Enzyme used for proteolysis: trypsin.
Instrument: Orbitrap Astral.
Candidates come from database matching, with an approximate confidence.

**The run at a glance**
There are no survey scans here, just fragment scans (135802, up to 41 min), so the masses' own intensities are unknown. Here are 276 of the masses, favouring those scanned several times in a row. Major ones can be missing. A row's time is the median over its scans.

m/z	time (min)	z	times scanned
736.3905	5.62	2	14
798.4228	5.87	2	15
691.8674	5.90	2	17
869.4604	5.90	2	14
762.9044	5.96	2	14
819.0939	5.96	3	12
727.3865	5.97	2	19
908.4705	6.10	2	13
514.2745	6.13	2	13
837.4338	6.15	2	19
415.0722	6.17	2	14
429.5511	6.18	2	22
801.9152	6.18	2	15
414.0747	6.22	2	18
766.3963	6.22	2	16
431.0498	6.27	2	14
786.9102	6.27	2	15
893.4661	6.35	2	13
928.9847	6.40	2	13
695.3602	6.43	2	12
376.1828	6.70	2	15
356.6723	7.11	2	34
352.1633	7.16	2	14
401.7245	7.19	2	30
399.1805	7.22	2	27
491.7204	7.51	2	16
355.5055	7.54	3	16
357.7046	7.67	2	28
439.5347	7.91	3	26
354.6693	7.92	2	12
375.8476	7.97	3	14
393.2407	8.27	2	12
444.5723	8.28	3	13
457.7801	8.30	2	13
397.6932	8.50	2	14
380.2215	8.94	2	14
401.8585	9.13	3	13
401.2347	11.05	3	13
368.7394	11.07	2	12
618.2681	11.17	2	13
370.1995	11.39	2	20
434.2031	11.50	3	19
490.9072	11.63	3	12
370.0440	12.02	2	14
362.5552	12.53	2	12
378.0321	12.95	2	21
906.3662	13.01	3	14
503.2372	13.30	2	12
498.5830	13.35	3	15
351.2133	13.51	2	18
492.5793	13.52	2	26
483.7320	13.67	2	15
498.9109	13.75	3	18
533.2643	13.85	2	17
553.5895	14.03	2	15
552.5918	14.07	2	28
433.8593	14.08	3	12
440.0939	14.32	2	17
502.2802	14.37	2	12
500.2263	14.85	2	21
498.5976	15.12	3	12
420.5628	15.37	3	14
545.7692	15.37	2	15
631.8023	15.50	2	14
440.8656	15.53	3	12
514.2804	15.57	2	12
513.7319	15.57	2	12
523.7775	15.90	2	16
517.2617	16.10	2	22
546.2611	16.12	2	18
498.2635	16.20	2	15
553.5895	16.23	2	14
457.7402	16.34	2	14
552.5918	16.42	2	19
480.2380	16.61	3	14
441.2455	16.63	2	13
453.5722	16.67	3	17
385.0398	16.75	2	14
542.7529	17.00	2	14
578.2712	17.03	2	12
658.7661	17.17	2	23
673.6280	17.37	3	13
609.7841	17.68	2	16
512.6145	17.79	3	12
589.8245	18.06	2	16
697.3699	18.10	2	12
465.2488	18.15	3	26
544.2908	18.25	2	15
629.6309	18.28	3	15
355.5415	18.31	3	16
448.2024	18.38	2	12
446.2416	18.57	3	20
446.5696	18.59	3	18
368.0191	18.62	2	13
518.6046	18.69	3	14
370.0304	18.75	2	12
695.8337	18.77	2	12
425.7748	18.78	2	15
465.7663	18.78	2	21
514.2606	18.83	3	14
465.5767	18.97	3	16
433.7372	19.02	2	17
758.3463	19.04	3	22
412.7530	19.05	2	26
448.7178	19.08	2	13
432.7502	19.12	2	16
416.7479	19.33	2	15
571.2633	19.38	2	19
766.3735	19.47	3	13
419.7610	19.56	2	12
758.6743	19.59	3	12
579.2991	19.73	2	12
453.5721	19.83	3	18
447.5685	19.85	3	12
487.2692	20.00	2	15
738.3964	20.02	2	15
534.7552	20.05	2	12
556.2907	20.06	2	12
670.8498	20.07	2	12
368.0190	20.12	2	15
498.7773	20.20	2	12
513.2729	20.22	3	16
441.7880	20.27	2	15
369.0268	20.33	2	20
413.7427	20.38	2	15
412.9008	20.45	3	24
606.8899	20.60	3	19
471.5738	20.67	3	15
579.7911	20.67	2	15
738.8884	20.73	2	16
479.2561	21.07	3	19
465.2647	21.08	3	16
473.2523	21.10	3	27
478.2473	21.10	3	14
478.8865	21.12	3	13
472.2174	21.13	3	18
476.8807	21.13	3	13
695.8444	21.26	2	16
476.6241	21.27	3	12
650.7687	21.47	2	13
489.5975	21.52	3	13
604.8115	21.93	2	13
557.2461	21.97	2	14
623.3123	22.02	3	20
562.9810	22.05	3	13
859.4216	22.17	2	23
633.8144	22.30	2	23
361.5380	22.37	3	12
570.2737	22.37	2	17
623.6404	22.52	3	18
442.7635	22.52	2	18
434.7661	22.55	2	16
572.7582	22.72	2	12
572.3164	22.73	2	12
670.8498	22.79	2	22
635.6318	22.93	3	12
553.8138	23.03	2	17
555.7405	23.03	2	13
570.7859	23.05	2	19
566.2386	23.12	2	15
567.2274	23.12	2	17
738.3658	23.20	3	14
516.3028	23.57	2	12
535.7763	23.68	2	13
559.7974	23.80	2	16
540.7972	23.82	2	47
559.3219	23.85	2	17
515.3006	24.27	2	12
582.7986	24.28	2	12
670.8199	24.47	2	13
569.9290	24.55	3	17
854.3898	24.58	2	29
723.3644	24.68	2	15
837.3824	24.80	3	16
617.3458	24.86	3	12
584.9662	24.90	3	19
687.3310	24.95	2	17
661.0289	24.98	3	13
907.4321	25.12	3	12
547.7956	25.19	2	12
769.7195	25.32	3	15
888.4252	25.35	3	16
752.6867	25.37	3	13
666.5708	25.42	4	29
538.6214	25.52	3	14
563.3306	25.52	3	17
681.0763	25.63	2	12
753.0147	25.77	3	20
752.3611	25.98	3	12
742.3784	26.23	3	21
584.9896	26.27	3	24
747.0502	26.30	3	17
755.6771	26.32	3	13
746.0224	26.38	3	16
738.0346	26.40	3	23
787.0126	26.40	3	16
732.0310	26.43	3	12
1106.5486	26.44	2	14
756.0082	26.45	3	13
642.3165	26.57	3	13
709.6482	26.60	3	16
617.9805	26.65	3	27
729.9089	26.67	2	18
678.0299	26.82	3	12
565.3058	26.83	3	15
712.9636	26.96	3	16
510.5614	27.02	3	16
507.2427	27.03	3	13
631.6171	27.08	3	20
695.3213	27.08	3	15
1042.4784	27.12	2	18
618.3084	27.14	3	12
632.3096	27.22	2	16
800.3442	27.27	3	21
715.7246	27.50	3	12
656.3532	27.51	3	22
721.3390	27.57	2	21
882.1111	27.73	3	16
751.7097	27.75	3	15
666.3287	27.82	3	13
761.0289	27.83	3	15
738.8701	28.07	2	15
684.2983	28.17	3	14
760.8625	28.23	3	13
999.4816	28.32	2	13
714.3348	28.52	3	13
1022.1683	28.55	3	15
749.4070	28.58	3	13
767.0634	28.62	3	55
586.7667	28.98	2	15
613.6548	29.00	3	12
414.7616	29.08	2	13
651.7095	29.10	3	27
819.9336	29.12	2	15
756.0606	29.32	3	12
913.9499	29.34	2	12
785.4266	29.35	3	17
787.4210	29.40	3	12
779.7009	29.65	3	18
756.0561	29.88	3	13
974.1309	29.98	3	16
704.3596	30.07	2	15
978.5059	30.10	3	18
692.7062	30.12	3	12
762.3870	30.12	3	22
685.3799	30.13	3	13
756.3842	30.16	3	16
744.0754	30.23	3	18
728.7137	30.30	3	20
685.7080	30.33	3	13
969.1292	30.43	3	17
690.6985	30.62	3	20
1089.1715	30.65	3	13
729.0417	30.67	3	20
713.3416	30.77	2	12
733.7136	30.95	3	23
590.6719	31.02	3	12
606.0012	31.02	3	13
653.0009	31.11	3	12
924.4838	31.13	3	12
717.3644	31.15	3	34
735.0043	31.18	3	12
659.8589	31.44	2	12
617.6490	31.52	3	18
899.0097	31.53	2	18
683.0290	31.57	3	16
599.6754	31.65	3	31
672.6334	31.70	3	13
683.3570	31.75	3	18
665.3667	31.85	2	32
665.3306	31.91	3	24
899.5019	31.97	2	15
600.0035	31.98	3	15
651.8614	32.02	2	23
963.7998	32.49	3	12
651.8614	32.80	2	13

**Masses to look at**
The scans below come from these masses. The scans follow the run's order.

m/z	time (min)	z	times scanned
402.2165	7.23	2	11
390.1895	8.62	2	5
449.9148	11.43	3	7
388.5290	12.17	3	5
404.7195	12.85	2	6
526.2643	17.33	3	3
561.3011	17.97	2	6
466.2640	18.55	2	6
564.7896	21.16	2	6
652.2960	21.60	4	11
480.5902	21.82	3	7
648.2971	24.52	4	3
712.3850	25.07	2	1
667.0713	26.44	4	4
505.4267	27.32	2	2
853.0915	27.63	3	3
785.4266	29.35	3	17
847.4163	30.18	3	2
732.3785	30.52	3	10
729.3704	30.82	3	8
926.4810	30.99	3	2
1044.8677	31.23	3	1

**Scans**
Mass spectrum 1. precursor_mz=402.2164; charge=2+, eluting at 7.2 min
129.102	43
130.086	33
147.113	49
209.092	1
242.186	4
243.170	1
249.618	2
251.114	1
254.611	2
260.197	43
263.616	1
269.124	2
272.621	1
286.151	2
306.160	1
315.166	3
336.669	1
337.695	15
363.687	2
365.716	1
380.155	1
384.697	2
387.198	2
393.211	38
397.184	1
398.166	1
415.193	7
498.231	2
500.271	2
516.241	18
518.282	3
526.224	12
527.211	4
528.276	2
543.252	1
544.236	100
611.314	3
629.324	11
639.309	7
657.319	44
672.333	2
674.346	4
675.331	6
Peptide candidates: none found

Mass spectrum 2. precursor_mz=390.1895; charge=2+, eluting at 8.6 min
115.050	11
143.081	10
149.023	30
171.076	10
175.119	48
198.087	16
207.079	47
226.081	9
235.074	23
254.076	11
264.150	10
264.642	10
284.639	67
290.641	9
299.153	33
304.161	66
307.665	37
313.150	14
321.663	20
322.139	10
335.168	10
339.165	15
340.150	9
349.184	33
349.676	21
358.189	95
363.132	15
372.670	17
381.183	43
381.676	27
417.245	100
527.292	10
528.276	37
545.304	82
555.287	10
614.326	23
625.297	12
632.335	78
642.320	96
Peptide candidates: {"M[Oxidation]SGAELR": "95%"}
Ion assignments: 171.076 [b2-CH4SO], 175.119 [y1], 207.079 [a2], 235.074 [b2], 264.150 [y5-H2O 2+], 264.642 [y5-NH3 2+], 307.665 [y6-H2O 2+], 358.189 [p-CH4SO 2+], 363.132 [b4], 381.183 [p-H2O 2+], 381.676 [p-NH3 2+], 417.245 [y3], 527.292 [y5-H2O], 528.276 [y5-NH3], 545.304 [y5], 614.326 [y6-H2O], 632.335 [y6]

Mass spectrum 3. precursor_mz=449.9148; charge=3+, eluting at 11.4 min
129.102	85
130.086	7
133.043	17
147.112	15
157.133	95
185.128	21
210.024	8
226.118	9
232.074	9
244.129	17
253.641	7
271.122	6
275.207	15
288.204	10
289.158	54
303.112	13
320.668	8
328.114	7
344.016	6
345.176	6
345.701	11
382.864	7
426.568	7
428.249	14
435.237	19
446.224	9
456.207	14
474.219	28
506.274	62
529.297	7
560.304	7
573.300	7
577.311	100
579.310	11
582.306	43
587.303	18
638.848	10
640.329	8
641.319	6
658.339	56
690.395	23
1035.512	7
Peptide candidates: {"AQLHAHIALAM[Oxidation]R": "60%", "ALQHAHIALAM[Oxidation]R": "15%"}
These differ by one swap of neighbours.
Ion assignments for the leading candidate: 157.133 [internal-IA-CO], 185.128 [internal-IA], 253.641 [y4 2+], 289.158 [y5 2+], 320.668 [b6-H2O 2+], 345.701 [y6 2+], 506.274 [y4], 577.311 [y5], 638.848 [y11 2+], 640.329 [b6-H2O], 641.319 [b6-NH3], 658.339 [b6], 690.395 [y6]

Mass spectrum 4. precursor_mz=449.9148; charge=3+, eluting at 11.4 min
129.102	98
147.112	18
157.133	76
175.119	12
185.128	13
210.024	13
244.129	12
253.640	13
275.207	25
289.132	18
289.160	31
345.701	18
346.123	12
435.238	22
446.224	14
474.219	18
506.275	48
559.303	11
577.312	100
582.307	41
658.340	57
Peptide candidates: {"AQLHAHIALAM[Oxidation]R": "65%"}
Ion assignments: 157.133 [internal-IA-CO], 175.119 [y1], 185.128 [internal-IA], 253.640 [y4 2+], 289.160 [y5 2+], 345.701 [y6 2+], 506.275 [y4], 577.312 [y5], 658.340 [b6]

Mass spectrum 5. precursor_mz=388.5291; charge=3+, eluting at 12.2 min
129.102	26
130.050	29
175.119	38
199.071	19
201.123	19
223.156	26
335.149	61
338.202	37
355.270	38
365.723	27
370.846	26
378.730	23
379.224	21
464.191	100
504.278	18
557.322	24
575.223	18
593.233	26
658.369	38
Peptide candidates: {"KLLESEEC[Carbamidomethyl]R": "99%"}
Ion assignments: 175.119 [y1], 335.149 [y2], 355.270 [b3], 464.191 [y3], 575.223 [y4-H2O], 593.233 [y4]

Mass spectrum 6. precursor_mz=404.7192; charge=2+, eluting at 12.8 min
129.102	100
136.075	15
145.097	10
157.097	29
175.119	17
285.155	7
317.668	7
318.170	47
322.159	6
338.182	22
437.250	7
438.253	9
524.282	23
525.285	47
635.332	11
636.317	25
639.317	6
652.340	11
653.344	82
Peptide candidates: {"GVQSVYR": "99%"}
Ion assignments: 129.102 [a2], 136.075 [Imm-Y], 157.097 [b2], 175.119 [y1], 285.155 [b3], 317.668 [y5-H2O 2+], 338.182 [y2], 437.250 [y3], 524.282 [y4], 652.340 [y5]

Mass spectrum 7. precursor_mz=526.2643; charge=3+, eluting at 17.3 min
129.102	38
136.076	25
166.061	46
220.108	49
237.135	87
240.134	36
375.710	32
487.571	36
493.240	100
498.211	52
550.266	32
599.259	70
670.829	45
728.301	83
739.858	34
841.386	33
Peptide candidates: {"VHLEKEIETYC[Carbamidomethyl]R": "99%"}
Ion assignments: 136.076 [Imm-Y], 237.135 [b2], 240.134 [b4 2+], 493.240 [y11 3+], 498.211 [y3], 599.259 [y4], 670.829 [y10 2+], 728.301 [y5], 841.386 [y6]

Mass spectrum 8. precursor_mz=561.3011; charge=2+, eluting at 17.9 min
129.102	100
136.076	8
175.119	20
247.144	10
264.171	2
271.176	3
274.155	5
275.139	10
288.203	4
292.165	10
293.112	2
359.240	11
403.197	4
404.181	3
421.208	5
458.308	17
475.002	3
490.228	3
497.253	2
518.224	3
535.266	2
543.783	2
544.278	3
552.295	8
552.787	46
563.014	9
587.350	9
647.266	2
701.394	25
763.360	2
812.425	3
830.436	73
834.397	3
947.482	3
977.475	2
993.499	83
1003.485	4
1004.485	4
Peptide candidates: {"KYEELK[Acetyl]NR": "80%"}
Ion assignments: 136.076 [Imm-Y], 175.119 [y1], 264.171 [a2], 274.155 [b2-H2O], 275.139 [b2-NH3], 292.165 [b2], 293.112 [internal-YE], 403.197 [b3-H2O], 404.181 [b3-NH3], 421.208 [b3], 497.253 [y7 2+], 552.295 [p-H2O 2+], 552.787 [p-NH3 2+], 701.394 [y5], 812.425 [y6-H2O], 830.436 [y6], 947.482 [b7], 993.499 [y7]

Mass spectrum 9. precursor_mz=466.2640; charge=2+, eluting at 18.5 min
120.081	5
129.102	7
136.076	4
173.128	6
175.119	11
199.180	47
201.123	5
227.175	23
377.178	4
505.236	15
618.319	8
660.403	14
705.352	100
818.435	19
Peptide candidates: {"IISIQDSR": "98%"}
Ion assignments: 173.128 [internal-IS-CO], 175.119 [y1], 199.180 [a2], 201.123 [internal-IS], 227.175 [b2], 377.178 [y3], 505.236 [y4], 618.319 [y5], 705.352 [y6], 818.435 [y7]

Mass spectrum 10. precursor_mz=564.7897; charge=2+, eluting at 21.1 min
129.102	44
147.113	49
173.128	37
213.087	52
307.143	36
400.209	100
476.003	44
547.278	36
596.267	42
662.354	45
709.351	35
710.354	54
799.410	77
Peptide candidates: {"[Acetyl]-STVHEILC[Carbamidomethyl]K": "98%"}
Ion assignments: 129.102 [y1-H2O], 147.113 [y1], 213.087 [b2-H2O], 307.143 [y2], 400.209 [y6 2+], 596.267 [b5], 662.354 [y5], 709.351 [b6], 799.410 [y6]

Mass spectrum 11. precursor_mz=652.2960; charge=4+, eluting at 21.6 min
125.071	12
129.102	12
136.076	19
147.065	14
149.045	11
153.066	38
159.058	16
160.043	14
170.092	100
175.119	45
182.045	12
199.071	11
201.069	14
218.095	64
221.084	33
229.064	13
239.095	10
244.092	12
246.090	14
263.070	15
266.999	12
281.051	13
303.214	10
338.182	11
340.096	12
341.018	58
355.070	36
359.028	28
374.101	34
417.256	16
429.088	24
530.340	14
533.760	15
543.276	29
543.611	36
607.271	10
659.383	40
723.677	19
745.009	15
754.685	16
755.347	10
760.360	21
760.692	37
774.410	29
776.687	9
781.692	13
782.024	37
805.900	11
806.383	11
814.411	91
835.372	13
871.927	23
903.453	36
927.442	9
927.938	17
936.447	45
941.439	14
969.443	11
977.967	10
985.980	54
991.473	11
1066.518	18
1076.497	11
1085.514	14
Peptide candidates: {"NMQDM[Oxidation]VEDYRNKYEDEINKR": "98%"}
Ion assignments: 136.076 [Imm-Y], 175.119 [y1], 218.095 [a2], 229.064 [b2-NH3], 244.092 [internal-QD], 246.090 [b2], 263.070 [internal-DM[Oxidation]], 303.214 [y2], 417.256 [y3], 530.340 [y4], 533.760 [y8 2+], 543.276 [y12 3+], 543.611 [y12 3+ isotope], 659.383 [y5], 745.009 [y17 3+], 774.410 [y6], 805.900 [y12-NH3 2+], 814.411 [y12 2+], 871.927 [y13 2+], 903.453 [y7], 927.442 [y14-H2O 2+], 927.938 [y14-NH3 2+], 936.447 [y14 2+], 985.980 [y15 2+], 1066.518 [y8]

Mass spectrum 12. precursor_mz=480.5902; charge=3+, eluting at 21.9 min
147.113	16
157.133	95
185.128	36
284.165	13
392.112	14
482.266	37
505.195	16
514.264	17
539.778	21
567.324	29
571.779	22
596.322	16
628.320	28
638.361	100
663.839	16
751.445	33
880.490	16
Peptide candidates: {"LALDM[Oxidation]EIATYRK": "99%"}
Ion assignments: 147.113 [y1], 157.133 [a2], 185.128 [b2], 284.165 [y4 2+], 392.112 [internal-DM[Oxidation]E], 482.266 [y8-CH4SO 2+], 505.195 [internal-LDM[Oxidation]E], 514.264 [y8 2+], 539.778 [y9-CH4SO 2+], 567.324 [y4], 571.779 [y9 2+], 596.322 [y10-CH4SO 2+], 628.320 [y10 2+], 638.361 [y5], 663.839 [y11 2+], 751.445 [y6], 880.490 [y7]

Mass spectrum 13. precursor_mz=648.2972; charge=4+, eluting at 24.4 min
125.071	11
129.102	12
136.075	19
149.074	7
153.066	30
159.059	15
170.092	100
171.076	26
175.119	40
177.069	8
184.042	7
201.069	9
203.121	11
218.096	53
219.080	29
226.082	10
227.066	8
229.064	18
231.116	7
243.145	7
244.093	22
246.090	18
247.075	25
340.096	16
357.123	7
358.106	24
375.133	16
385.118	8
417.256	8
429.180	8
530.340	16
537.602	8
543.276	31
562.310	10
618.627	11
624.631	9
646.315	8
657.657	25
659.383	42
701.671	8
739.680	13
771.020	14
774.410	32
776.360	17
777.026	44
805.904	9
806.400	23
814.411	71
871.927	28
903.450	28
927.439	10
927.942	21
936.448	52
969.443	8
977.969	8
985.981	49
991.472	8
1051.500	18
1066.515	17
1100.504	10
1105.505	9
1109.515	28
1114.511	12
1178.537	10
Relative to scan 11, this peptide measures about 16.00 Da lighter. Shared peaks include that scan's y6, y7, y8, y12 2+, y12 3+, y13 2+, y14 2+ and y15 2+. Shifted by that mass, divided by the ion's charge: scan 11's y17 3+ to 739.680.
Peptide candidates: {"NMQDMVEDYRNKYEDEINKR": "99%"}
Ion assignments: 136.075 [Imm-Y], 175.119 [y1], 203.121 [internal-MV-CO], 218.096 [a2], 219.080 [internal-DM-CO], 229.064 [b2-NH3], 231.116 [internal-MV], 243.145 [internal-NK], 244.093 [internal-QD], 246.090 [b2], 247.075 [internal-DM], 357.123 [b3-NH3], 375.133 [internal-MQD], 417.256 [y3], 530.340 [y4], 543.276 [y12 3+], 562.310 [internal-YRNK], 624.631 [y14 3+], 646.315 [y10-NH3 2+], 657.657 [y15 3+], 659.383 [y5], 739.680 [y17 3+], 774.410 [y6], 805.904 [y12-NH3 2+], 814.411 [y12 2+], 871.927 [y13 2+], 903.450 [y7], 927.439 [y14-H2O 2+], 927.942 [y14-NH3 2+], 936.448 [y14 2+], 985.981 [y15 2+], 1051.500 [y16 2+], 1066.515 [y8], 1100.504 [y17-NH3 2+]

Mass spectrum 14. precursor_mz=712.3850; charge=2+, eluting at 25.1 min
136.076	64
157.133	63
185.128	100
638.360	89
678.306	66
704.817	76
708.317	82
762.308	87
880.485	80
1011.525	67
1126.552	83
Compared with scan 12, the neutral mass is about 15.99 Da lighter. Recurring here: that scan's b2, y5 and y7.
Peptide candidates: {"LALDMEIATYRK": "90%"}
Ion assignments: 136.076 [Imm-Y], 157.133 [a2], 185.128 [b2], 638.360 [y5], 880.485 [y7], 1011.525 [y8], 1126.552 [y9]

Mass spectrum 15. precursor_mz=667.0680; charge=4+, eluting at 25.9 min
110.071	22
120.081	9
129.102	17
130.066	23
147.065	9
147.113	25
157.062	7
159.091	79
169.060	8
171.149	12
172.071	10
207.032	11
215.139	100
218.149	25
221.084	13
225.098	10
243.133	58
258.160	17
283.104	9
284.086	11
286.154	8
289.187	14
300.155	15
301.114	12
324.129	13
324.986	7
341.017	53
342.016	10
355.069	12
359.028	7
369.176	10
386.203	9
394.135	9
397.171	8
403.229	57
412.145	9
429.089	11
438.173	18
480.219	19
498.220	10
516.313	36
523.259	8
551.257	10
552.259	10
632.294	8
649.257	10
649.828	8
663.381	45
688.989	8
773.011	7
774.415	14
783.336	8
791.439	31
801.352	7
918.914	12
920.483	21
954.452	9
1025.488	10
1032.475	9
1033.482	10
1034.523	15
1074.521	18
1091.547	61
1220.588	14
Peptide candidates: not identified

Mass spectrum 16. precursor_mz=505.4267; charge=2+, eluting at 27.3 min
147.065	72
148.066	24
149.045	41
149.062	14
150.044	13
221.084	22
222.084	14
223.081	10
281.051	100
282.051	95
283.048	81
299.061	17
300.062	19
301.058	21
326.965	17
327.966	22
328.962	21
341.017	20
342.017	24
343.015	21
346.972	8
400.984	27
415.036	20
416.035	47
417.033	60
Peptide candidates: no peptide assigned

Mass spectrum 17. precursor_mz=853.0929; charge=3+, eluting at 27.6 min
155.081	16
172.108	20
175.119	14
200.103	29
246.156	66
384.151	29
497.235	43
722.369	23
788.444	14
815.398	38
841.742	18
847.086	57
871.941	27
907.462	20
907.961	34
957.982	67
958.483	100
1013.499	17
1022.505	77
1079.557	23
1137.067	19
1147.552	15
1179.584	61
Peptide candidates: {"QASNLETAIADAEQRGDNALKDAR": "90%"}
Ion assignments: 172.108 [a2], 175.119 [y1], 200.103 [b2], 246.156 [y2], 384.151 [b4-NH3], 497.235 [b5-NH3], 722.369 [y13 2+], 847.086 [p-H2O 3+], 871.941 [y16 2+], 907.462 [y17 2+], 907.961 [y17 2+ isotope], 957.982 [y18 2+], 958.483 [y18 2+ isotope], 1013.499 [y19-H2O 2+], 1022.505 [y19 2+], 1147.552 [b22-H2O 2+], 1179.584 [y22 2+]

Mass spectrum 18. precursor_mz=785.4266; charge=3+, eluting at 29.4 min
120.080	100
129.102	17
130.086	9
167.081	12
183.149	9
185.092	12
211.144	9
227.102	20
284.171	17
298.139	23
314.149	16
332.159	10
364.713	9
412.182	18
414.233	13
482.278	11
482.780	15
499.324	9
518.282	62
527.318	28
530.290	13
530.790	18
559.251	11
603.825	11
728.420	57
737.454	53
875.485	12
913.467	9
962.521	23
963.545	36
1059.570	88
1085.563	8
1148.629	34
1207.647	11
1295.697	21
Peptide candidates: {"KGEVLPLPEANFPSFPLPHHK": "99%"}
Ion assignments: 120.080 [Imm-F], 129.102 [y1-H2O], 130.086 [y1-NH3], 167.081 [internal-PS-H2O], 183.149 [internal-LP-CO], 185.092 [internal-PS], 211.144 [internal-LP], 227.102 [internal-PE], 284.171 [y2], 298.139 [b3-NH3], 314.149 [internal-FPS-H2O], 332.159 [internal-FPS], 364.713 [y6 2+], 412.182 [internal-PEAN], 414.233 [b4], 482.278 [b9 2+], 499.324 [a5], 518.282 [y4], 527.318 [b5], 530.290 [y9 2+], 559.251 [internal-PEANF], 603.825 [y10 2+], 728.420 [y6], 737.454 [b7], 875.485 [y7], 962.521 [y8], 963.545 [b9], 1059.570 [y9], 1148.629 [b11], 1295.697 [b12]

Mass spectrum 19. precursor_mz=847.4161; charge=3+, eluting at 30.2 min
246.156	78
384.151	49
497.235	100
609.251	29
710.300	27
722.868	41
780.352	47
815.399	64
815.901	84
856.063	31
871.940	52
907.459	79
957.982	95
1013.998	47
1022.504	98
Relative to scan 17, the neutral mass is about 17.03 Da lighter. Shared peaks include that scan's y2, y16 2+, y17 2+, y18 2+ and y19 2+.
Peptide candidates: {"[Gln->pyro-Glu]-QASNLETAIADAEQRGDNALKDAR": "90%"}
Ion assignments: 246.156 [y2], 384.151 [b4], 497.235 [b5], 609.251 [b6-NH3], 710.300 [b7-NH3], 780.352 [b8-H2O], 815.399 [y15 2+], 815.901 [y15 2+ isotope], 871.940 [y16 2+], 907.459 [y17 2+], 957.982 [y18 2+], 1013.998 [y19-NH3 2+], 1022.504 [y19 2+]

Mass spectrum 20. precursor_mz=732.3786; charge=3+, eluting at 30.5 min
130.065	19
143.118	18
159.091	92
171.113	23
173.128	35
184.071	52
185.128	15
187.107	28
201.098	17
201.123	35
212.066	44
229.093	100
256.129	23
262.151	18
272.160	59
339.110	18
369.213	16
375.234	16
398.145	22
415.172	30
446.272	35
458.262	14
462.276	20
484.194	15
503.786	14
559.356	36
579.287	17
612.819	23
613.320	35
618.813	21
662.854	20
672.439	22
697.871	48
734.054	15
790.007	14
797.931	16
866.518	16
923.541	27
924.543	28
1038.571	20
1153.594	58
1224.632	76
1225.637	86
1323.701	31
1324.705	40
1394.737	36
Peptide candidates: {"NNWSVSIAVADDGGHLLALSR": "99%"}
Ion assignments: 143.118 [internal-AV-CO], 159.091 [Imm-W], 171.113 [internal-AV], 173.128 [internal-SI-CO], 185.128 [internal-IA], 187.107 [internal-SV], 201.098 [a2], 201.123 [internal-SI], 212.066 [b2-NH3], 229.093 [b2], 262.151 [y2], 272.160 [internal-SIA], 375.234 [y3], 398.145 [b3-NH3], 415.172 [b3], 446.272 [y4], 462.276 [y9 2+], 484.194 [b4-H2O], 559.356 [y5], 612.819 [y12 2+], 613.320 [y12 2+ isotope], 672.439 [y6], 697.871 [y14 2+], 797.931 [y16 2+], 866.518 [y8], 923.541 [y9], 924.543 [y9 isotope], 1038.571 [y10], 1153.594 [y11], 1224.632 [y12], 1225.637 [y12 isotope], 1323.701 [y13], 1324.705 [y13 isotope], 1394.737 [y14]

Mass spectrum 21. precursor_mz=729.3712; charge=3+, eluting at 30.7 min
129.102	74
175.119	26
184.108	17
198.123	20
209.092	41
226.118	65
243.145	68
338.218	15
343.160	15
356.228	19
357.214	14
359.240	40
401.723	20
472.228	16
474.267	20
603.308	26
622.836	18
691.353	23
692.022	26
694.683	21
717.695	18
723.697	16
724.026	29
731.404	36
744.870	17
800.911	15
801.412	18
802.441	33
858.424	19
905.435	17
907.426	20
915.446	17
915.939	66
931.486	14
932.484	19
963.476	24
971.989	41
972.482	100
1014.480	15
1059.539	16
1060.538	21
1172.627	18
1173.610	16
Peptide candidates: {"NKLN[Deamidated]DLEDALQQ[Deamidated]AKEDLAR": "90%"}
Ion assignments: 175.119 [y1], 226.118 [b2-NH3], 243.145 [b2], 338.218 [b3-H2O], 356.228 [b3], 357.214 [internal-KLN[Deamidated]], 359.240 [y3], 401.723 [y7 2+], 474.267 [y4], 603.308 [y5], 691.353 [y18 3+], 723.697 [p-NH3 3+], 724.026 [p-NH3 3+ isotope], 731.404 [y6], 800.911 [y14 2+], 801.412 [y14 2+ isotope], 802.441 [y7], 858.424 [y15 2+], 905.435 [b16-H2O 2+], 907.426 [y16-NH3 2+], 915.939 [y16 2+], 931.486 [y8], 963.476 [y17-H2O 2+], 972.482 [y17 2+], 1014.480 [b9], 1059.539 [y9], 1172.627 [y10]

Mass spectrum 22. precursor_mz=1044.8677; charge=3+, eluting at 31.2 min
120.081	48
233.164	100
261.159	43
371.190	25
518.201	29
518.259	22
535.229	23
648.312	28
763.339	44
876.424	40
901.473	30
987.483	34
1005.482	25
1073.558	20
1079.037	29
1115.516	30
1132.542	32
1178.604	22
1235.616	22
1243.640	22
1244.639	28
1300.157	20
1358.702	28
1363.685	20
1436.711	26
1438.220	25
Peptide candidates: {"FLEQQNQVLETKWELLQQLDLNNC[Carbamidomethyl]K isolated at M+1": "90%"}
Ion assignments: 120.081 [Imm-F], 233.164 [a2], 261.159 [b2], 371.190 [internal-LEQ], 518.201 [y4-NH3], 518.259 [b4], 535.229 [y4], 648.312 [y5], 763.339 [y6], 876.424 [y7], 901.473 [y14 2+], 987.483 [b8], 1115.516 [y9-NH3], 1132.542 [y9], 1243.640 [y20 2+], 1358.702 [y11]

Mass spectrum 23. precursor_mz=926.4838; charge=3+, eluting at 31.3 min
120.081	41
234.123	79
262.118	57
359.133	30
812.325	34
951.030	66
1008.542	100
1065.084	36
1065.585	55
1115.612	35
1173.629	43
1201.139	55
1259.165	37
Peptide candidates: none found

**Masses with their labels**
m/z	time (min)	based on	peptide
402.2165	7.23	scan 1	unknown
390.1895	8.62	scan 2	M[Oxidation]SGAELR
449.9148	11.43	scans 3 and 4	AQLHAHIALAM[Oxidation]R (uncertain)
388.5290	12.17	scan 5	KLLESEEC[Carbamidomethyl]R
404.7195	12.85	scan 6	GVQSVYR
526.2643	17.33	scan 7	VHLEKEIETYC[Carbamidomethyl]R
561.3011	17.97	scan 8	KYEELK[Acetyl]NR (uncertain)
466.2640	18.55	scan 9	IISIQDSR
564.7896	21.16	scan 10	[Acetyl]-STVHEILC[Carbamidomethyl]K
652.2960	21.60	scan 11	NMQDM[Oxidation]VEDYRNKYEDEINKR
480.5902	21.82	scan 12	LALDM[Oxidation]EIATYRK
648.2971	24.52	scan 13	NMQDMVEDYRNKYEDEINKR
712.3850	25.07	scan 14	LALDMEIATYRK
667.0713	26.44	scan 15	unknown
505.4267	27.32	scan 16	unknown
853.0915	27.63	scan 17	QASNLETAIADAEQRGDNALKDAR
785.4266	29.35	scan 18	KGEVLPLPEANFPSFPLPHHK
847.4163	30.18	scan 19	[Gln->pyro-Glu]-QASNLETAIADAEQRGDNALKDAR
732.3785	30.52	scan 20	NNWSVSIAVADDGGHLLALSR
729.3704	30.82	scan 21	NKLN[Deamidated]DLEDALQQ[Deamidated]AKEDLAR
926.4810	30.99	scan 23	unknown
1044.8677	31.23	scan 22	FLEQQNQVLETKWELLQQLDLNNC[Carbamidomethyl]K isolated at M+1